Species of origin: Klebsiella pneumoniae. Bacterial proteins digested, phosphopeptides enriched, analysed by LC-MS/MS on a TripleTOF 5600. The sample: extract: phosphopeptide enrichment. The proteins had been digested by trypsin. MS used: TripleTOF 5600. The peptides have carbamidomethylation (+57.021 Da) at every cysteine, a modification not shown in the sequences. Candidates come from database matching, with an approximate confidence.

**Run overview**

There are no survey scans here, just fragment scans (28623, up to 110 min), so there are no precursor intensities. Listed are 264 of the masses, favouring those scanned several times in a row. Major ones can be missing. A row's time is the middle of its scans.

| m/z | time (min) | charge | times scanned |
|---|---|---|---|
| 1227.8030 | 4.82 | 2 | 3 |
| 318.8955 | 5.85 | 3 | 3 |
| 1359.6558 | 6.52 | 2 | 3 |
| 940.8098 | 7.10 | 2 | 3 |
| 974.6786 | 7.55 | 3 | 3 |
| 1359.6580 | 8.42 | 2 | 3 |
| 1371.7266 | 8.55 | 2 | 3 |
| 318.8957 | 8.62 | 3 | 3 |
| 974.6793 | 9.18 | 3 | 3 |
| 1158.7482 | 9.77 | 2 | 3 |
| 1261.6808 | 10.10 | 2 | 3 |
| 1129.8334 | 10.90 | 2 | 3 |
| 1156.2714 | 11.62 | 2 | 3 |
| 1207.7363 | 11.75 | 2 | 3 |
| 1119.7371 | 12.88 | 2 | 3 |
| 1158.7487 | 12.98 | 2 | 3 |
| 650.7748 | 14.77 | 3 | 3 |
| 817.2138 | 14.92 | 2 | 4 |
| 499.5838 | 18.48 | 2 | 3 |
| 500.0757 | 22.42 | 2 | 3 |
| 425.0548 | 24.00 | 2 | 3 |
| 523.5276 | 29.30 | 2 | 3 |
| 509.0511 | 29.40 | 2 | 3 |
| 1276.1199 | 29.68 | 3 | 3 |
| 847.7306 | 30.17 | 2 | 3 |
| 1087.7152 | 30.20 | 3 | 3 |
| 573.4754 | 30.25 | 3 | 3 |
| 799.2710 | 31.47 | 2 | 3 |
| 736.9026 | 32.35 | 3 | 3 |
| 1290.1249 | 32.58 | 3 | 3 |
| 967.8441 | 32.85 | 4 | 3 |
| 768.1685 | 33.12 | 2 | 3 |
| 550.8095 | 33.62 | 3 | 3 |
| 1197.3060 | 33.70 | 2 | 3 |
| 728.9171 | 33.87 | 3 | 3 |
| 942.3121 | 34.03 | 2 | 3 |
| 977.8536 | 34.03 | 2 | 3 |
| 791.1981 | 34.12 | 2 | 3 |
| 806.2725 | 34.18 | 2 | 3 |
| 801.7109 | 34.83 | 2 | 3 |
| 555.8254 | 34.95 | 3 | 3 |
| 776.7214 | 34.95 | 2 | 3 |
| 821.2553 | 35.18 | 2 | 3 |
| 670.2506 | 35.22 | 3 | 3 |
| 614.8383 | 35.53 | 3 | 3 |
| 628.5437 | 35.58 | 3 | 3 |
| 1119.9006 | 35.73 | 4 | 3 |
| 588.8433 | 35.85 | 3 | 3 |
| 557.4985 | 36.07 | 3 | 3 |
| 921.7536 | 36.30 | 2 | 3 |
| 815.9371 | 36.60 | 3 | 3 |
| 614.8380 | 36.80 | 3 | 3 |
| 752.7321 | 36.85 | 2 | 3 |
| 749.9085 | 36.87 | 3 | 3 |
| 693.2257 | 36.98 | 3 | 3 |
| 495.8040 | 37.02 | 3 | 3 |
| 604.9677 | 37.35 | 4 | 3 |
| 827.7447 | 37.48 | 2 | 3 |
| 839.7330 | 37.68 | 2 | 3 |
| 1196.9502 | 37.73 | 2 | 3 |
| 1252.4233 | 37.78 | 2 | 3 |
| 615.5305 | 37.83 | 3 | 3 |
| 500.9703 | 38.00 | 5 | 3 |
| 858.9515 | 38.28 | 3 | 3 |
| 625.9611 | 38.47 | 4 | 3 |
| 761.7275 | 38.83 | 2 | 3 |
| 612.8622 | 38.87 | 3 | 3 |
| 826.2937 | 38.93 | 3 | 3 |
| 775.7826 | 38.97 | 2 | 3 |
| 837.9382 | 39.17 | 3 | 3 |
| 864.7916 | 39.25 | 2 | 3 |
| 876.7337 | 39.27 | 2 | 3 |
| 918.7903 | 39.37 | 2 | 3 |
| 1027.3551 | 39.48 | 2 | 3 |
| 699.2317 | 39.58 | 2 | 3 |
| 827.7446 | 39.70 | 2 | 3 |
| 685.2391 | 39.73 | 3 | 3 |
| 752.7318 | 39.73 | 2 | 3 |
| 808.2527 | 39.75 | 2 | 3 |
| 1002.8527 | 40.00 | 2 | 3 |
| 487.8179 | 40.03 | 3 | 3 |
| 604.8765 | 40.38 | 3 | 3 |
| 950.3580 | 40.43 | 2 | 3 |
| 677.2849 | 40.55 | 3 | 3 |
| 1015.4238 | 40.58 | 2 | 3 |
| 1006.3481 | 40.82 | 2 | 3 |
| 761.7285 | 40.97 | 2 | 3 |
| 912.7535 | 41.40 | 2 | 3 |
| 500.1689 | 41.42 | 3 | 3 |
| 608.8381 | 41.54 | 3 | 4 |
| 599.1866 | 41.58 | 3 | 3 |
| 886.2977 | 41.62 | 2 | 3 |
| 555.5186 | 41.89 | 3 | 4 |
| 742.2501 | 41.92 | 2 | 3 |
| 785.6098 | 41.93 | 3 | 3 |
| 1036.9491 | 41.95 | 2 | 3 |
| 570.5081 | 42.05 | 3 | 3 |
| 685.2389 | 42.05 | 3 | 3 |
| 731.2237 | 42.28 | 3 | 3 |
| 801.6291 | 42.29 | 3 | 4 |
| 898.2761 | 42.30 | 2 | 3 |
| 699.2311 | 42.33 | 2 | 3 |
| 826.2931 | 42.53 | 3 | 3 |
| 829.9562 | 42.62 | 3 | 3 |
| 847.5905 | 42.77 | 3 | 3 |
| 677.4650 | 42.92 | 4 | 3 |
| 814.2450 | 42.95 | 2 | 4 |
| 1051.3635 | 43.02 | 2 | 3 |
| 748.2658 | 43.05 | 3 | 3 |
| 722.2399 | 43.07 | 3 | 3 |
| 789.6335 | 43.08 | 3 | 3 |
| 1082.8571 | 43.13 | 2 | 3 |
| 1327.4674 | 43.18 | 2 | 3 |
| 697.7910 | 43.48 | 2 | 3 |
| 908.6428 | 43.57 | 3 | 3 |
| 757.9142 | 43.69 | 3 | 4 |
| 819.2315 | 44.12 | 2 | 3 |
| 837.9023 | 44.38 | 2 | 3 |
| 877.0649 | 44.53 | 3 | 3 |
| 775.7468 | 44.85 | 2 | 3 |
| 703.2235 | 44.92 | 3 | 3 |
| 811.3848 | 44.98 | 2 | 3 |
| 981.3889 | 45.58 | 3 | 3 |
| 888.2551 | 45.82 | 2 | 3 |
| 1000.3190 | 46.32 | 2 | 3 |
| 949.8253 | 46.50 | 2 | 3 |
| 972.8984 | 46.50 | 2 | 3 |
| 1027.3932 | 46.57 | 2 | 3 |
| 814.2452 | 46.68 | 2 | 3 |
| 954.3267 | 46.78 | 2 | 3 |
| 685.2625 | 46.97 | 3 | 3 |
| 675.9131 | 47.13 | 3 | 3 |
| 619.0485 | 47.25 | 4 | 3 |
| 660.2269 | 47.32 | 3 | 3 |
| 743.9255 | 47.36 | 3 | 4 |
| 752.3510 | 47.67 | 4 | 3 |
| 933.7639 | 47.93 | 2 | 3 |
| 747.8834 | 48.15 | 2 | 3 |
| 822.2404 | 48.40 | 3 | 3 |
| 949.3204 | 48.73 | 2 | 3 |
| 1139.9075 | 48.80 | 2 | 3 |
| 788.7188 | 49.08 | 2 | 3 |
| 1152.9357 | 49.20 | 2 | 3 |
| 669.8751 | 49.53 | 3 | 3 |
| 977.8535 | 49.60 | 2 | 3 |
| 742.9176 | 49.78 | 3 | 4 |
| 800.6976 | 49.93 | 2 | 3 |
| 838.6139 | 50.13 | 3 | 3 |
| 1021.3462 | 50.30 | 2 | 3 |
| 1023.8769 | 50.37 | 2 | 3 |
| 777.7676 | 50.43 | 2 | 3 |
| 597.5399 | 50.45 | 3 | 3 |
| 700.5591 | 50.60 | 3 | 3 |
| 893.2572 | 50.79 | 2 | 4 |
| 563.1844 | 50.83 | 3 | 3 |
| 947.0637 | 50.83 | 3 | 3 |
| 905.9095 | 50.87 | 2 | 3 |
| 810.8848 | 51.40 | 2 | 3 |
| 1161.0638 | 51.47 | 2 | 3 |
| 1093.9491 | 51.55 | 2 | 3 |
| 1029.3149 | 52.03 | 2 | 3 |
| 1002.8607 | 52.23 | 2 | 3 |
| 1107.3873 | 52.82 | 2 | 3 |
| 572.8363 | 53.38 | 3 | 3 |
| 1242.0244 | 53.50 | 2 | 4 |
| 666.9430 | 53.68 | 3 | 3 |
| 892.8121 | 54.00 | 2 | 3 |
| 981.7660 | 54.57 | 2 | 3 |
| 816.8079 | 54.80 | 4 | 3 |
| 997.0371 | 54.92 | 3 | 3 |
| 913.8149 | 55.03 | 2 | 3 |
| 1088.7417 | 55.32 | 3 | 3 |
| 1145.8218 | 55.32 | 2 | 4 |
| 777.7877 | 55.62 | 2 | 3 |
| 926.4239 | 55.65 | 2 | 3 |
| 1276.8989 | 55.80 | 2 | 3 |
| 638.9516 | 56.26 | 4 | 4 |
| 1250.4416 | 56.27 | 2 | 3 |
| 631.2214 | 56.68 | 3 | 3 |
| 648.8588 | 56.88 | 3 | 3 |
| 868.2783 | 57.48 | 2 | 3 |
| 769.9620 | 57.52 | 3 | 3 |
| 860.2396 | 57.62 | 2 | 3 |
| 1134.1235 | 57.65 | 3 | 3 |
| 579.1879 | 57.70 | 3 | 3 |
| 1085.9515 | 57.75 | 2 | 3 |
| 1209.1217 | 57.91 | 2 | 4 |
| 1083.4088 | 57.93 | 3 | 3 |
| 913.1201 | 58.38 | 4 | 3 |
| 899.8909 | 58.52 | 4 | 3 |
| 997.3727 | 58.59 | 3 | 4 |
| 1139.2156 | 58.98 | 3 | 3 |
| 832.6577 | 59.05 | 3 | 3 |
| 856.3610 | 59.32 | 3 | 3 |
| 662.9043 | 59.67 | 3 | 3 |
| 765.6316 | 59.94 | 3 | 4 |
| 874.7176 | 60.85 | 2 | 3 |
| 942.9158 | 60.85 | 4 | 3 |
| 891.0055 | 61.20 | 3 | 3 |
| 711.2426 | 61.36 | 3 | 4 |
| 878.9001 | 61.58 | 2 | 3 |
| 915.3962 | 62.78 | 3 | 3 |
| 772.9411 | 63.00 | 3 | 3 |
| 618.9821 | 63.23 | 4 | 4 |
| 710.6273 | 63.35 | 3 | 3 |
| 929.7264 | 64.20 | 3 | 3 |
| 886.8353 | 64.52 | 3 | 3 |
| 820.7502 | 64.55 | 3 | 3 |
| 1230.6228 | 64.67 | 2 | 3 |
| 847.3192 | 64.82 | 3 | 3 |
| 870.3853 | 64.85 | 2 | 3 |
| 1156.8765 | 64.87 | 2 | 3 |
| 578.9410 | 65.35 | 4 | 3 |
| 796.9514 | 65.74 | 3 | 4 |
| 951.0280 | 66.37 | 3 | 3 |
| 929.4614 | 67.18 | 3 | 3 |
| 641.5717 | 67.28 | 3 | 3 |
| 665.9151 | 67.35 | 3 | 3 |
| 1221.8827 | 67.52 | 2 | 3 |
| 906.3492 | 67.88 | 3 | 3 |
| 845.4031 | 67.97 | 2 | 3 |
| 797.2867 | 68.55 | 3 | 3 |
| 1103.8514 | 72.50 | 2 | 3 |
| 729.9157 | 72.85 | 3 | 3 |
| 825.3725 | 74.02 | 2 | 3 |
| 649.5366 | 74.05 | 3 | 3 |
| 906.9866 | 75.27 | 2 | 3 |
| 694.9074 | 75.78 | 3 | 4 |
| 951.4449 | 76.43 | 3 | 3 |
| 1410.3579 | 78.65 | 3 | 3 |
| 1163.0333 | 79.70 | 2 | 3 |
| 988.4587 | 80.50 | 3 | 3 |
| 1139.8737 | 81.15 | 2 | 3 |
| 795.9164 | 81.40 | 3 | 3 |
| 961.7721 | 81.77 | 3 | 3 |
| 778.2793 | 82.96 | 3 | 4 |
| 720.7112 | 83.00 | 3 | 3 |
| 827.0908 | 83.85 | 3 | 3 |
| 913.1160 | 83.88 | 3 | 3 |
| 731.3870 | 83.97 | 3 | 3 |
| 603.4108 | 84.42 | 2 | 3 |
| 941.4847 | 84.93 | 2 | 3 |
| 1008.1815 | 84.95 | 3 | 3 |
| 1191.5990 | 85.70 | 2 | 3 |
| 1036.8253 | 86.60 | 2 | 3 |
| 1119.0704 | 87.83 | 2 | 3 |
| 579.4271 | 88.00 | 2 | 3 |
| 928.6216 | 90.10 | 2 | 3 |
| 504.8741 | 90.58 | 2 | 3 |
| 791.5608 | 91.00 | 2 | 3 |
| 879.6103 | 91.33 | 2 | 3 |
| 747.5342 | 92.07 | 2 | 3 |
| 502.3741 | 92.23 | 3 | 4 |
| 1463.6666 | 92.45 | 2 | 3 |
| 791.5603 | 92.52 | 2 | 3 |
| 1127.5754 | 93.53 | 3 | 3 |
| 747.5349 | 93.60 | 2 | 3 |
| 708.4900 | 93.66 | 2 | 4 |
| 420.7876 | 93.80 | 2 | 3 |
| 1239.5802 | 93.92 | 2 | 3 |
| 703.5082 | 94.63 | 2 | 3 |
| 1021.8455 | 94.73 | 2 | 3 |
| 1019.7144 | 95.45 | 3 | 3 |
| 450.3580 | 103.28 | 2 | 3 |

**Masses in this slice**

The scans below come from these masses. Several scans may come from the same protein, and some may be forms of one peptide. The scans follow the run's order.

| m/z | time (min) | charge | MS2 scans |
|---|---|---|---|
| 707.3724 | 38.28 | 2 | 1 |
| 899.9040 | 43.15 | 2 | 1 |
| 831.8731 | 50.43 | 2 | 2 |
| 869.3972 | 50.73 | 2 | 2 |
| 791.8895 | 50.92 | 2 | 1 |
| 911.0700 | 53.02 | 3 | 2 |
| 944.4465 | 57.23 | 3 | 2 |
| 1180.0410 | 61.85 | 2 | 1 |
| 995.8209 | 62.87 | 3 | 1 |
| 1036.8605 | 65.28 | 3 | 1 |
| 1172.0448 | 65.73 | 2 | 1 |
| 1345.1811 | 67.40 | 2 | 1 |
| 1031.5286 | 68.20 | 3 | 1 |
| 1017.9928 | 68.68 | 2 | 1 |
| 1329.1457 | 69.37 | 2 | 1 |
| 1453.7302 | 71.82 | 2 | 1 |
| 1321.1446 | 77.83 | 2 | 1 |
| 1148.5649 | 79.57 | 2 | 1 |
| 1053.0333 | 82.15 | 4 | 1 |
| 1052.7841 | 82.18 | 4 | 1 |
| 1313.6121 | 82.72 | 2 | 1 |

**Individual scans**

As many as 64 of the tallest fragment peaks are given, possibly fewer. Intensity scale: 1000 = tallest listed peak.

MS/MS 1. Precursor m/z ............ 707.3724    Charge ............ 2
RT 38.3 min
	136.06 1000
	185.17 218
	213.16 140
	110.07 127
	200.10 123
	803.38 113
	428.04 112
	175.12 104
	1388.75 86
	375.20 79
Interpreted peaks: y1 +R (175.12) | y3 +AE (375.20) | y7 (803.38) | b2 +IV (213.16) | a2 (185.17)
ID: IVAQAQAEIDAER
Reliability: 0.90

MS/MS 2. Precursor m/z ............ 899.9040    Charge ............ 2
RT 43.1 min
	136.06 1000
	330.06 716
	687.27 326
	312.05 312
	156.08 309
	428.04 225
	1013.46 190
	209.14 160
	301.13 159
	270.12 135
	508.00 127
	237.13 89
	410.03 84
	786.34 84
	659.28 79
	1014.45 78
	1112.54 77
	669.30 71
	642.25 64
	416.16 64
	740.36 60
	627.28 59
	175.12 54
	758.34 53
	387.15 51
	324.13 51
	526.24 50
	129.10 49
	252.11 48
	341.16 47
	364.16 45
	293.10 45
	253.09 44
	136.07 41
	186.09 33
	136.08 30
Interpreted peaks: y1 +H (156.08) | y2 +N (270.12) | y3 +A (341.16) | y5 +GQ (526.24) | y6 +T (627.28) | y7 +L (740.36) | y10 +SAD (1013.46) | y11 +V (1112.54) | b4 (387.15) | b6 +YH (687.27) | b7 +V (786.34) | y2-18 (252.11) | y2-17 (253.09) | y3-17 (324.13) | a6 (659.28) | int(DYH) (416.16) | imm Y (136.08)
ID: DGVDYHVSADLTGQANH
Reliability: 0.99

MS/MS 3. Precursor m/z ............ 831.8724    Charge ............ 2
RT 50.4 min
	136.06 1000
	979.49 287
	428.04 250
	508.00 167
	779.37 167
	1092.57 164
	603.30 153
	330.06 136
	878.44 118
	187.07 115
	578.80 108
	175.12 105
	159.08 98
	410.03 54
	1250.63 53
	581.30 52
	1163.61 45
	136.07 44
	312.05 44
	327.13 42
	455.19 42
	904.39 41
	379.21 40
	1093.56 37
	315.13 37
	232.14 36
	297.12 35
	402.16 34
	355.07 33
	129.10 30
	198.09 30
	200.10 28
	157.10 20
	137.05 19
Interpreted peaks: y1 +R (175.12) | y2 +G (232.14) | y3 +F (379.21) | y5 +TT (581.30) | b2 +DA (187.07) | b3 +Q (315.13) | b4 +S (402.16) | y7-98 (779.37) | y8-98 (878.44) | y9-98 (979.49) | y10-98 (1092.57) | y11-98 (1163.61) | y12-98 (1250.63) | b3-18 (297.12) | b5-18 (455.19) | a2 (159.08)
ID: DAQSALTVS[+79.9663]ETTFGR
Reliability: 0.95

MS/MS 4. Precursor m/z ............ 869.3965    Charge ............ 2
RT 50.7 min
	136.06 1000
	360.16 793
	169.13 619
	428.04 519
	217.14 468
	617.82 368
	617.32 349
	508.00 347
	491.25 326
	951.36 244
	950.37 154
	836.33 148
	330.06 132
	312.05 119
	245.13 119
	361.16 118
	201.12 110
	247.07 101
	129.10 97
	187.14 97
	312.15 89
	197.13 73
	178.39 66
Interpreted peaks: y4 (491.25) | y7 +DDD (836.33) | y8 +N (950.37) | b2 +LM (245.13) | b3 +D (360.16) | y1-18 (129.10) | a2 (217.14)
ID: LMDLTTLNDDDTNEK
Reliability: 0.90

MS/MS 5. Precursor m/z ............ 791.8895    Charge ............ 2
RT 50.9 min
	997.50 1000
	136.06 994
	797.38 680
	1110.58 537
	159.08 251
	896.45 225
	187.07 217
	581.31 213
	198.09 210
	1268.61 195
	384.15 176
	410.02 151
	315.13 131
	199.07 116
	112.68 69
Compared with scan 3, this peptide measures about 79.97 Da lighter. The peaks in common include that scan's b2, b3 and y5.
Interpreted peaks: y5 (581.31) | y7 +SE (797.38) | y8 +V (896.45) | y9 +T (997.50) | y10 +L (1110.58) | b2 +DA (187.07) | b3 +Q (315.13) | b4-18 (384.15) | a2 (159.08)
ID: DAQSALTVSETTFGR
Reliability: 0.99

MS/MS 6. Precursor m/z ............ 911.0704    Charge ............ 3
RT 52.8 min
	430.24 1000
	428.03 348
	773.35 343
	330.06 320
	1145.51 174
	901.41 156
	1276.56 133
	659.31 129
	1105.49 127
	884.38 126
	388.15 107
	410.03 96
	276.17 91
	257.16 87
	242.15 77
Interpreted peaks: y2 +TR (276.17) | y4 +GP (430.24) | y6 +NN[+0.9840] (659.31) | y7 +N (773.35) | y8 +Q (901.41) | y10 +GF (1105.49) | y12 +GN (1276.56) | b10 (1145.51) | y8-17 (884.38)
ID: LGWSQYHDTGFYGNGFQNNN[+0.9840]GPTR
Reliability: 0.90

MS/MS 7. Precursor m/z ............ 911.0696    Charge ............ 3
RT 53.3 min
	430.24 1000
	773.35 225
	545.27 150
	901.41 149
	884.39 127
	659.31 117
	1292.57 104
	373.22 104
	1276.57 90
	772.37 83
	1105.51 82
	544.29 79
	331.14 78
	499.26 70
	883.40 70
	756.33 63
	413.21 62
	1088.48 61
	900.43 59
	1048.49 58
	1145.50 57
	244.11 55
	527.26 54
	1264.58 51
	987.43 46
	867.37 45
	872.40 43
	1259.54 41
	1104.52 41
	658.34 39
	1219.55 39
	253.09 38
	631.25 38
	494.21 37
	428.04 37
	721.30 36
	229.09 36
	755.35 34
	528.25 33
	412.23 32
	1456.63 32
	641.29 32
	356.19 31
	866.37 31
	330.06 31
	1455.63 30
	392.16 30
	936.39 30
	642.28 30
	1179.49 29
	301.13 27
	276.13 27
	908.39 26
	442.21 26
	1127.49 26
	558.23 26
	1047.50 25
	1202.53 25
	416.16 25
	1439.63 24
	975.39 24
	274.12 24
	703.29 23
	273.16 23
Same precursor as scan 6. Shared peaks include scan 6's b10, y4, y6, y7, y8, y10 and y12.
Interpreted peaks: y3 +PTR (373.22) | y4 +G (430.24) | y5 +N[+0.9840] (545.27) | y6 +N (659.31) | y7 +N (773.35) | y8 +Q (901.41) | y9 +F (1048.49) | y10 +G (1105.51) | y11 +N (1219.55) | y12 +G (1276.57) | y13 +Y (1439.63) | b7 (872.40) | b8 +D (987.43) | b9 +T (1088.48) | b10 +G (1145.50) | b11 +F (1292.57) | b12 +Y (1455.63) | y3-17 (356.19) | y4-18 (412.23) | y4-17 (413.21) | y5-18 (527.26) | y5-17 (528.25) | y6-18 (641.29) | y6-17 (642.28) | y7-18 (755.35) | y7-17 (756.33) | y8-18 (883.40) | y8-17 (884.39) | y8-18^2 (442.21) | y11-17 (1202.53) | y12-17 (1259.54) | y21-17^2 (1179.49) | b10-18 (1127.49) | a11 (1264.58) | int(NN) (229.09) | int(GW) (244.11) | int(HD) (253.09) | int(WS) (274.12) | int(FQ) (276.13) | int(YH) (301.13) | int(GWS) (331.14) | int(YGNG) (392.16) | int(YHD) (416.16) | b12 isotope (1456.63)
ID: LGWSQYHDTGFYGNGFQNNN[+0.9840]GPTR
Reliability: 0.95

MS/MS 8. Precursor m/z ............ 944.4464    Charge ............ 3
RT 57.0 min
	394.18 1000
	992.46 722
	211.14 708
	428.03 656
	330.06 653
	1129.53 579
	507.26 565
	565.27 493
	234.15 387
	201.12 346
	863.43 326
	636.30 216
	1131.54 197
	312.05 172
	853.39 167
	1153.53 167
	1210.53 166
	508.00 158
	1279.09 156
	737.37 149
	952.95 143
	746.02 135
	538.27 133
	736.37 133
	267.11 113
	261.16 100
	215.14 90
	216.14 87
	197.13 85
Interpreted peaks: y2 +SK (234.15) | y3 +C (394.18) | y4 +I (507.26) | y5 +E (636.30) | y7 +NI (863.43) | y8 +E (992.46) | y9 +H (1129.53) | y9^2 (565.27) | b2 +PL (211.14) | y2-18 (216.14) | int(LS) (201.12) | int(HE) (267.11)
ID: PLFSSHM[+15.9949]IDLSEESLHENIEICSK
Reliability: 0.90

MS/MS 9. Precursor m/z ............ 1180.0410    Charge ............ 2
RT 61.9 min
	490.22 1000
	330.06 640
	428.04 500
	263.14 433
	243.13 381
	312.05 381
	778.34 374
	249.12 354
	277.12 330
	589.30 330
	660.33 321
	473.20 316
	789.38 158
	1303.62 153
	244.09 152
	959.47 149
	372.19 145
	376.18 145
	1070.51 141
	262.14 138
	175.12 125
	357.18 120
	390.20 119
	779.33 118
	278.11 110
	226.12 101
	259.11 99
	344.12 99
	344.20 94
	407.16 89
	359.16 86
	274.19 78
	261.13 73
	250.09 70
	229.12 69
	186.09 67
Interpreted peaks: y2 +DK (262.14) | y3 +N (376.18) | y4 +N (490.22) | y5 +V (589.30) | y6 +A (660.33) | y7 +E (789.38) | y9 +GL (959.47) | y12 +TDQ (1303.62) | b2 +EF (277.12) | b3 +L (390.20) | y3-17 (359.16) | y4-17 (473.20) | y10-17 (1070.51) | b2-18 (259.11) | b3-18 (372.19) | b6-18 (778.34) | b6-17 (779.33) | a2 (249.12) | int(LE) (243.13) | int(EN) (244.09) | int(LM[+15.9949]) (261.13) | int(NY) (278.11) | int(NND) (344.12) | int(LEN) (357.18) | int(ENY) (407.16)
ID: EFLENYLM[+15.9949]TDQGLEAVNNDK
Reliability: 0.99

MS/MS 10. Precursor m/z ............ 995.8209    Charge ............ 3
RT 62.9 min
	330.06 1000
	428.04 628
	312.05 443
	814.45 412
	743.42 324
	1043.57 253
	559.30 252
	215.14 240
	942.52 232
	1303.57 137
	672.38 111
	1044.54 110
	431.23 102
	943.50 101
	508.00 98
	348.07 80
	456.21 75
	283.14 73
Interpreted peaks: y4 (431.23) | y5 +Q (559.30) | y6 +I (672.38) | y7 +A (743.42) | y8 +A (814.45) | y9 +Q (942.52) | y10 +T (1043.57) | b2 +TL (215.14) | b11 (1303.57) | int(PVSGD) (456.21)
ID: TLLMDEQDHGYPVSGDALTQAAIQAANR
Reliability: 0.85

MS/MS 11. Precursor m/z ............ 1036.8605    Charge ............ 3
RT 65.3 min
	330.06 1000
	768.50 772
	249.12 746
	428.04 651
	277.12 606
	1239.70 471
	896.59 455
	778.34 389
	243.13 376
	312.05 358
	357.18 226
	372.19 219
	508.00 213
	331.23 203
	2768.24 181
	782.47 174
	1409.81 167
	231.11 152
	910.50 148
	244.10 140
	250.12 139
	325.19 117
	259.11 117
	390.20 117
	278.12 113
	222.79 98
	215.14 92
Compared with scan 9, the neutral mass is about 749.49 Da heavier. Recurring here: scan 9's b2 and b3. Moved by the same mass: scan 9's y4 to 1239.70 (y12 here), y6 to 1409.81 (y14 here).
Interpreted peaks: y3 +ALK (331.23) | y8 (768.50) | y9 +K (896.59) | y12 +NND (1239.70) | y14 +AV (1409.81) | b2 +EF (277.12) | b3 +L (390.20) | y18-17^2 (910.50) | b3-18 (372.19) | b6-18 (778.34) | a2 (249.12) | int(LE-28) (215.14) | int(LE) (243.13) | int(LEN) (357.18)
ID: EFLENYLM[+15.9949]TDQGLEAVNNDKPLGAVALK
Reliability: 0.90

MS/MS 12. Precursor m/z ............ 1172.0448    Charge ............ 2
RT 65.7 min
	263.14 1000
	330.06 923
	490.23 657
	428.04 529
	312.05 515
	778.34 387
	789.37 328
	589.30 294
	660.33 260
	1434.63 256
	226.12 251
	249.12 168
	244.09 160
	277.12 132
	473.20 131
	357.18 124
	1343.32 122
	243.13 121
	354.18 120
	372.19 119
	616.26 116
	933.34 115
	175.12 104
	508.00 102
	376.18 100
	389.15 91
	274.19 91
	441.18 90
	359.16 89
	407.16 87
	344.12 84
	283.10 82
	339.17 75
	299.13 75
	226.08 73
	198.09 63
Compared with scan 9, this peptide measures about 15.99 Da lighter. Shared peaks include scan 9's b2, y3, y4, y5, y6 and y7.
Interpreted peaks: y3 +NDK (376.18) | y4 +N (490.23) | y5 +V (589.30) | y6 +A (660.33) | y7 +E (789.37) | b2 +EF (277.12) | y3-17 (359.16) | y4-17 (473.20) | b3-18 (372.19) | b5-17 (616.26) | b6-18 (778.34) | a2 (249.12) | int(LEN-18) (339.17) | int(LEN) (357.18) | int(ENY-18) (389.15) | int(ENY) (407.16)
ID: EFLENYLMTDQGLEAVNNDK
Reliability: 0.90

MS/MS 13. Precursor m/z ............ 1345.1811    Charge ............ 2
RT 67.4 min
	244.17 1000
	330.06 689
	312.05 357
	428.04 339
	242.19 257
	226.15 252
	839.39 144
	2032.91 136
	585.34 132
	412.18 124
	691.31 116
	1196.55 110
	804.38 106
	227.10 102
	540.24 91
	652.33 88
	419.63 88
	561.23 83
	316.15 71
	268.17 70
Interpreted peaks: y2 +PK (244.17) | y6 (691.31) | y7 +L (804.38) | y10 +YTQ (1196.55) | y2-18 (226.15) | b3-18 (268.17) | int(PEGQ) (412.18) | int(PEGQQ) (540.24)
ID: ATLKPEGQQALDQLYTQLSNMDPK
Reliability: 0.60

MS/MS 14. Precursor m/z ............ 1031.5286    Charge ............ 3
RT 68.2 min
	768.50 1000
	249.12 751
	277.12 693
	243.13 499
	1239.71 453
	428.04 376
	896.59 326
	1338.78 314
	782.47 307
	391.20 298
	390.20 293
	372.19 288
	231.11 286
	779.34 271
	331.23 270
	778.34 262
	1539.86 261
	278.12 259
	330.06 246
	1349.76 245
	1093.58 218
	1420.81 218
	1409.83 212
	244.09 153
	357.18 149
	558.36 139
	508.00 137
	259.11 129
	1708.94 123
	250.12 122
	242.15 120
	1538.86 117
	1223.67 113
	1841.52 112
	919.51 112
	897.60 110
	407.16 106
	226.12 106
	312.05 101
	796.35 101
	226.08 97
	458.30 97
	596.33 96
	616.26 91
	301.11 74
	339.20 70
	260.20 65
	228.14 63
Against scan 11, this peptide measures about 16.00 Da lighter. Recurring here: that scan's b2, b3, y3, y8, y9, y12 and y14.
Interpreted peaks: y2 +LK (260.20) | y3 +A (331.23) | y6 +GAV (558.36) | y8 +PL (768.50) | y9 +K (896.59) | y12 +NND (1239.71) | y13 +V (1338.78) | y14 +A (1409.83) | y15 +E (1538.86) | y17 +GL (1708.94) | b2 +EF (277.12) | b3 +L (390.20) | b6 +ENY (796.35) | b2-18 (259.11) | b3-18 (372.19) | b5-17 (616.26) | b6-18 (778.34) | a2 (249.12) | int(EN-18) (226.08) | int(GAV) (228.14) | int(LGA) (242.15) | int(LE) (243.13) | int(EN) (244.09) | int(NY-28) (250.12) | int(NY) (278.12) | int(DQG) (301.11) | int(PLGA) (339.20) | int(LEN) (357.18) | int(NYL) (391.20) | int(ENY) (407.16)
ID: EFLENYLMTDQGLEAVNNDKPLGAVALK
Reliability: 0.90

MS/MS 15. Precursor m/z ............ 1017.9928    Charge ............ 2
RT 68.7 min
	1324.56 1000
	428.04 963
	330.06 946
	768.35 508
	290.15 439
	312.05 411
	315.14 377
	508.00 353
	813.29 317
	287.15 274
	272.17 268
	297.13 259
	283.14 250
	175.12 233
Interpreted peaks: y1 +R (175.12) | y2 +D (290.15) | y6 (768.35) | y12 (1324.56) | b2 +QW (315.14) | b2-18 (297.13) | a2 (287.15)
ID: QWIIGLPGDATDYSLDDR
Reliability: 0.90

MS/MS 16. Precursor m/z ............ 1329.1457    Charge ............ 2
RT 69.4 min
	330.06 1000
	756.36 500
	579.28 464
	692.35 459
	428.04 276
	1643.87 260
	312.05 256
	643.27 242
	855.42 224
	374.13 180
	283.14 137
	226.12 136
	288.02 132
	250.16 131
Interpreted peaks: y5 (643.27) | y6 +L (756.36) | y7 +V (855.42) | b4 (374.13) | y5-64 (579.28)
ID: DSNGVNSNVTSGSLQLTQVLFDM[+15.9949]SK
Reliability: 0.60

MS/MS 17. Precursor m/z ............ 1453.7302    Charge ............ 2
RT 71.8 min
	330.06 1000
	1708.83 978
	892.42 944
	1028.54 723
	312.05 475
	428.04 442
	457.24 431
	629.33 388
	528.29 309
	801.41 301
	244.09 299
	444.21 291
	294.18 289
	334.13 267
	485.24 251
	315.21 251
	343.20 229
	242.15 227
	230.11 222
Interpreted peaks: y2 +FK (294.18) | y3 +Y (457.24) | y4 +A (528.29) | y5 +T (629.33) | y7 +TA (801.41) | y9 +LN (1028.54) | b3 +TAG (230.11) | b4 +I (343.20) | a4 (315.21) | int(AGI) (242.15)
ID: TAGIQ[+0.9840]DVTYQTDQQTLILNTATAYFK picked at isotope +1
Reliability: 0.20
Competing matches: TAGIQDVTYQTDQQTLILNTATAYFK picked at isotope +2 (prob. 0.20); TAGIQDVTYQ[+0.9840]TDQQTLILNTATAYFK picked at isotope +1 (prob. 0.20); TAGIQDVTYQTDQ[+0.9840]QTLILNTATAYFK picked at isotope +1 (prob. 0.15)
The 1 Da shift has two readings: isotope or deamidation.

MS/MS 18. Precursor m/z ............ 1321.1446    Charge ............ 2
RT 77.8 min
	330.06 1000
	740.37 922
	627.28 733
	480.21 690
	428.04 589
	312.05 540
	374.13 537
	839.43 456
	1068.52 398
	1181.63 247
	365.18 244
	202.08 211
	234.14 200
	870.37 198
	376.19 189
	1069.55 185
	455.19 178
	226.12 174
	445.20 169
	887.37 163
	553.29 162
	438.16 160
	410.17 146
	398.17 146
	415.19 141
Interpreted peaks: y2 +SK (234.14) | y3 +M (365.18) | y4 +D (480.21) | y5 +F (627.28) | y6 +L (740.37) | y7 +V (839.43) | y9 +TQ (1068.52) | y10 +L (1181.63) | b4 (374.13) | b9 (887.37) | b5-18 (455.19) | b9-17 (870.37) | int(SN) (202.08) | int(LFD) (376.19) | int(VNSN) (415.19)
ID: DSNGVNSNVTSGSLQLTQVLFDMSK
Reliability: 0.90

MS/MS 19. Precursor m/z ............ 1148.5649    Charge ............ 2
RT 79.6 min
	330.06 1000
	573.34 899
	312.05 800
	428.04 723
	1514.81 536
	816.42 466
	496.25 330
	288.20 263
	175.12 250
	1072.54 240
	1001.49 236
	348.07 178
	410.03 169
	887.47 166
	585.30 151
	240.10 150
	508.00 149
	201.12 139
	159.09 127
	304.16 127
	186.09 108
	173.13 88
Interpreted peaks: y1 +R (175.12) | y2 +I (288.20) | y5 +GVE (573.34) | y8 +GAD (816.42) | y9 +A (887.47) | y10 +N (1001.49) | y11 +A (1072.54) | b2 +SL (201.12) | b7 (585.30) | y15-98 (1514.81) | b6-18 (496.25) | a2 (173.13) | int(GQ) (186.09)
ID: SLGGQAAVLS[+79.9663]FIANAGADGVEIR
Reliability: 0.90

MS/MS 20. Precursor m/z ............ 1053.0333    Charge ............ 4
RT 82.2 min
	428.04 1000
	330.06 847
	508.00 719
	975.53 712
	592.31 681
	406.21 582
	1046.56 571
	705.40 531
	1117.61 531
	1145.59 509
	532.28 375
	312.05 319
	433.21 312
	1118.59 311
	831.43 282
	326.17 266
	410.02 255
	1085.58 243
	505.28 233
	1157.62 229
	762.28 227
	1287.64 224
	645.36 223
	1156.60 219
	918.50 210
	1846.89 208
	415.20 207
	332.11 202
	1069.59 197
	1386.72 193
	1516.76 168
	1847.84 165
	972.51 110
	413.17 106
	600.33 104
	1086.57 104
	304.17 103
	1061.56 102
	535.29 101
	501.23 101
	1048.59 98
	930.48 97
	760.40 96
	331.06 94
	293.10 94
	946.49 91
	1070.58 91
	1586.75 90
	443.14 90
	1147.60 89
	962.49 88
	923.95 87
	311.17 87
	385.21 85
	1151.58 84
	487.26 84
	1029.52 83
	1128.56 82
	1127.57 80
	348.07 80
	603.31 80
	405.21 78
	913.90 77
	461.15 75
Interpreted peaks: y3 +MQK (406.21) | y4 +V (505.28) | y5 +S (592.31) | y6 +L (705.40) | y8 +NV (918.50) | y9 +G (975.53) | y10 +A (1046.56) | y11 +A (1117.61) | b3 +FGV (304.17) | b4 +E (433.21) | b5 +V (532.28) | b6 +I (645.36) | b11 (1145.59) | y12-17^2 (600.33) | b4-18 (415.20) | b11-18 (1127.57) | b11-17 (1128.56) | a4 (405.21) | int(NVP) (311.17) | int(PLD) (326.17) | int(ESD) (332.11) | int(GVEV) (385.21)
ID: FGVEVIADTNVPLDPNVHQAIAM[+15.9949]VESDDVAAGNVLSVMQK
Reliability: 0.90

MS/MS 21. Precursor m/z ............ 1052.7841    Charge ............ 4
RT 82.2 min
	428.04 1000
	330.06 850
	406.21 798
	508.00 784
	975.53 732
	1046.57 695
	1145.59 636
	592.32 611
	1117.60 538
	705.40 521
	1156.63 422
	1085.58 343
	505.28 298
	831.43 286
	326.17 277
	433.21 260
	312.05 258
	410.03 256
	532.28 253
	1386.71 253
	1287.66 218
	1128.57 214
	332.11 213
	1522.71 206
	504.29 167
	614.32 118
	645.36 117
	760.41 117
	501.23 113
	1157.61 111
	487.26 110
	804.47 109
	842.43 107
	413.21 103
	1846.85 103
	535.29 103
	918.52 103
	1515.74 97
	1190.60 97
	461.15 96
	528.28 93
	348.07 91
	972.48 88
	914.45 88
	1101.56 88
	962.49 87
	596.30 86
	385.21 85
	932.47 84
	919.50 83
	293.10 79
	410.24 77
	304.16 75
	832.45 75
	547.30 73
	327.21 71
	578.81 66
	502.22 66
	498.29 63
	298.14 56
Interpreted peaks: y3 +MQK (406.21) | y4 +V (505.28) | y5 +S (592.32) | y6 +L (705.40) | y7 +V (804.47) | y8 +N (918.52) | y9 +G (975.53) | y10 +A (1046.57) | y11 +A (1117.60) | b3 +FGV (304.16) | b4 +E (433.21) | b5 +V (532.28) | b6 +I (645.36) | b8 +AD (831.43) | b9 +T (932.47) | b11 +NV (1145.59) | b9-18 (914.45) | b11-17 (1128.57) | int(PLD) (326.17) | int(SED) (332.11) | int(GVEV) (385.21) | int(ESED) (461.15)
ID: FGVEVIADTNVPLDPNVHQAIAMVESEDVAAGNVLSVMQK picked at isotope +1
Reliability: 0.90

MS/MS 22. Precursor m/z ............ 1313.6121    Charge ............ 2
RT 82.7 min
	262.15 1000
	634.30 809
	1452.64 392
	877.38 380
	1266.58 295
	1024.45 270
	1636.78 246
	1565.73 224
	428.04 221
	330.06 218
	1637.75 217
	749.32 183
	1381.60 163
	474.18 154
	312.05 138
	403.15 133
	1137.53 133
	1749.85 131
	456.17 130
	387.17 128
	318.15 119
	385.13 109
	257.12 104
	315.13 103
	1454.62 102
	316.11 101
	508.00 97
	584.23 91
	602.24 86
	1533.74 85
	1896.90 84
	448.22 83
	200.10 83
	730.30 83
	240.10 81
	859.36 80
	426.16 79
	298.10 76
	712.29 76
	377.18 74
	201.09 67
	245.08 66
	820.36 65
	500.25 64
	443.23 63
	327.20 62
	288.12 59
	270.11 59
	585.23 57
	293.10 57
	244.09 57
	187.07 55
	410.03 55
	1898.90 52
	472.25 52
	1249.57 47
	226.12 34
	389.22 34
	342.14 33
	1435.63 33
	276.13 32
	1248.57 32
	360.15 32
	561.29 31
Interpreted peaks: y2 +SR (262.15) | y3 +D (377.18) | y4 +A (448.22) | y5 +W (634.30) | y6 +D (749.32) | y7 +A (820.36) | y9 +FG (1024.45) | y10 +L (1137.53) | y11 +E (1266.58) | y12 +D (1381.60) | y13 +A (1452.64) | y14 +I (1565.73) | y15 +A (1636.78) | y17 +FL (1896.90) | b3 +SAE (288.12) | b4 +D (403.15) | b5 +A (474.18) | b6 +Q (602.24) | b7 +Q (730.30) | b8 +F (877.38) | b16 (1749.85) | y3-17 (360.15) | y11-18 (1248.57) | y13-17 (1435.63) | b3-18 (270.11) | b4-18 (385.13) | b5-18 (456.17) | b6-18 (584.23) | b7-18 (712.29) | b8-18 (859.36) | int(DA) (187.07) | int(AQ) (200.10) | int(AE) (201.09) | int(GAD) (244.09) | int(ED) (245.08) | int(QQ) (257.12) | int(QF) (276.13) | int(AED-18) (298.10) | int(DAQ) (315.13) | int(AED) (316.11) | int(QFL) (389.22) | y11-18 isotope (1249.57)
ID: SAEDAQQFLAIADELFGADWADSR
Reliability: 0.99

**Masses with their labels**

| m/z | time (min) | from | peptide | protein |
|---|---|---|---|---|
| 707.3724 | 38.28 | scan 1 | IVAQAQAEIDAER | atpF |
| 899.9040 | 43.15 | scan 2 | DGVDYHVSADLTGQANH | fbaB |
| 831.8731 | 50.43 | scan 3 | DAQSALTVS[+79.9663]ETTFGR | rplD |
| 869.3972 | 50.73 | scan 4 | LMDLTTLNDDDTNEK | Deoxyribose-phosphate aldolase (W9BJC5) |
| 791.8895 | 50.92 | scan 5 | DAQSALTVSETTFGR | rplD |
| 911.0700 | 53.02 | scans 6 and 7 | LGWSQYHDTGFYGNGFQNNN[+0.9840]GPTR | ompA |
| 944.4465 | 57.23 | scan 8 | PLFSSHM[+15.9949]IDLSEESLHENIEICSK | Fructose-bisphosphate aldolase (A0A2V3KFD2) |
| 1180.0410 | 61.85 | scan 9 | EFLENYLM[+15.9949]TDQGLEAVNNDK | malE |
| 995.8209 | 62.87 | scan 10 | TLLMDEQDHGYPVSGDALTQAAIQAANR | - |
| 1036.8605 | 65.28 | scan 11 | EFLENYLM[+15.9949]TDQGLEAVNNDKPLGAVALK | malE |
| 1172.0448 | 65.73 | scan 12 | EFLENYLMTDQGLEAVNNDK | malE |
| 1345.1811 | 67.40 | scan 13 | ATLKPEGQQALDQLYTQLSNMDPK (uncertain) | ompA, if the peptide is right |
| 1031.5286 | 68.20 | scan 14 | EFLENYLMTDQGLEAVNNDKPLGAVALK | malE |
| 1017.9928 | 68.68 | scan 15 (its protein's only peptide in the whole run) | QWIIGLPGDATDYSLDDR | lolB (rests on one peptide) |
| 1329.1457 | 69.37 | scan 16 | DSNGVNSNVTSGSLQLTQVLFDM[+15.9949]SK (uncertain) | tolC, if the peptide is right |
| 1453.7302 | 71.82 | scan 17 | TAGIQ[+0.9840]DVTYQTDQQTLILNTATAYFK picked at isotope +1 (only a guess) | tolC, if the peptide is right |
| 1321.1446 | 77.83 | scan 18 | DSNGVNSNVTSGSLQLTQVLFDMSK | tolC |
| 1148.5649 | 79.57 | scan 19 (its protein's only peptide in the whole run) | SLGGQAAVLS[+79.9663]FIANAGADGVEIR | Epimerase KguE (A0A330X1B2) (rests on one peptide) |
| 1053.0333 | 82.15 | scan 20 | FGVEVIADTNVPLDPNVHQAIAM[+15.9949]VESDDVAAGNVLSVMQK | a variant or close relative of grpE |
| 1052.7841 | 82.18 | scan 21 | FGVEVIADTNVPLDPNVHQAIAMVESEDVAAGNVLSVMQK picked at isotope +1 | - |
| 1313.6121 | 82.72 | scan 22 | SAEDAQQFLAIADELFGADWADSR | Deoxyribose-phosphate aldolase (W9BJC5) |

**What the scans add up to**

- Scans 4 and 22: 2 peptides of Deoxyribose-phosphate aldolase (deoC_2, W9BJC5). These scans cover residues 14-28 and 208-231 of its 259 residues.
- Scans 9, 11, 12 and 14: 2 peptides of Maltodextrin-binding protein (malE, A6TGU4). These scans cover residues 304-331 of its 396 residues.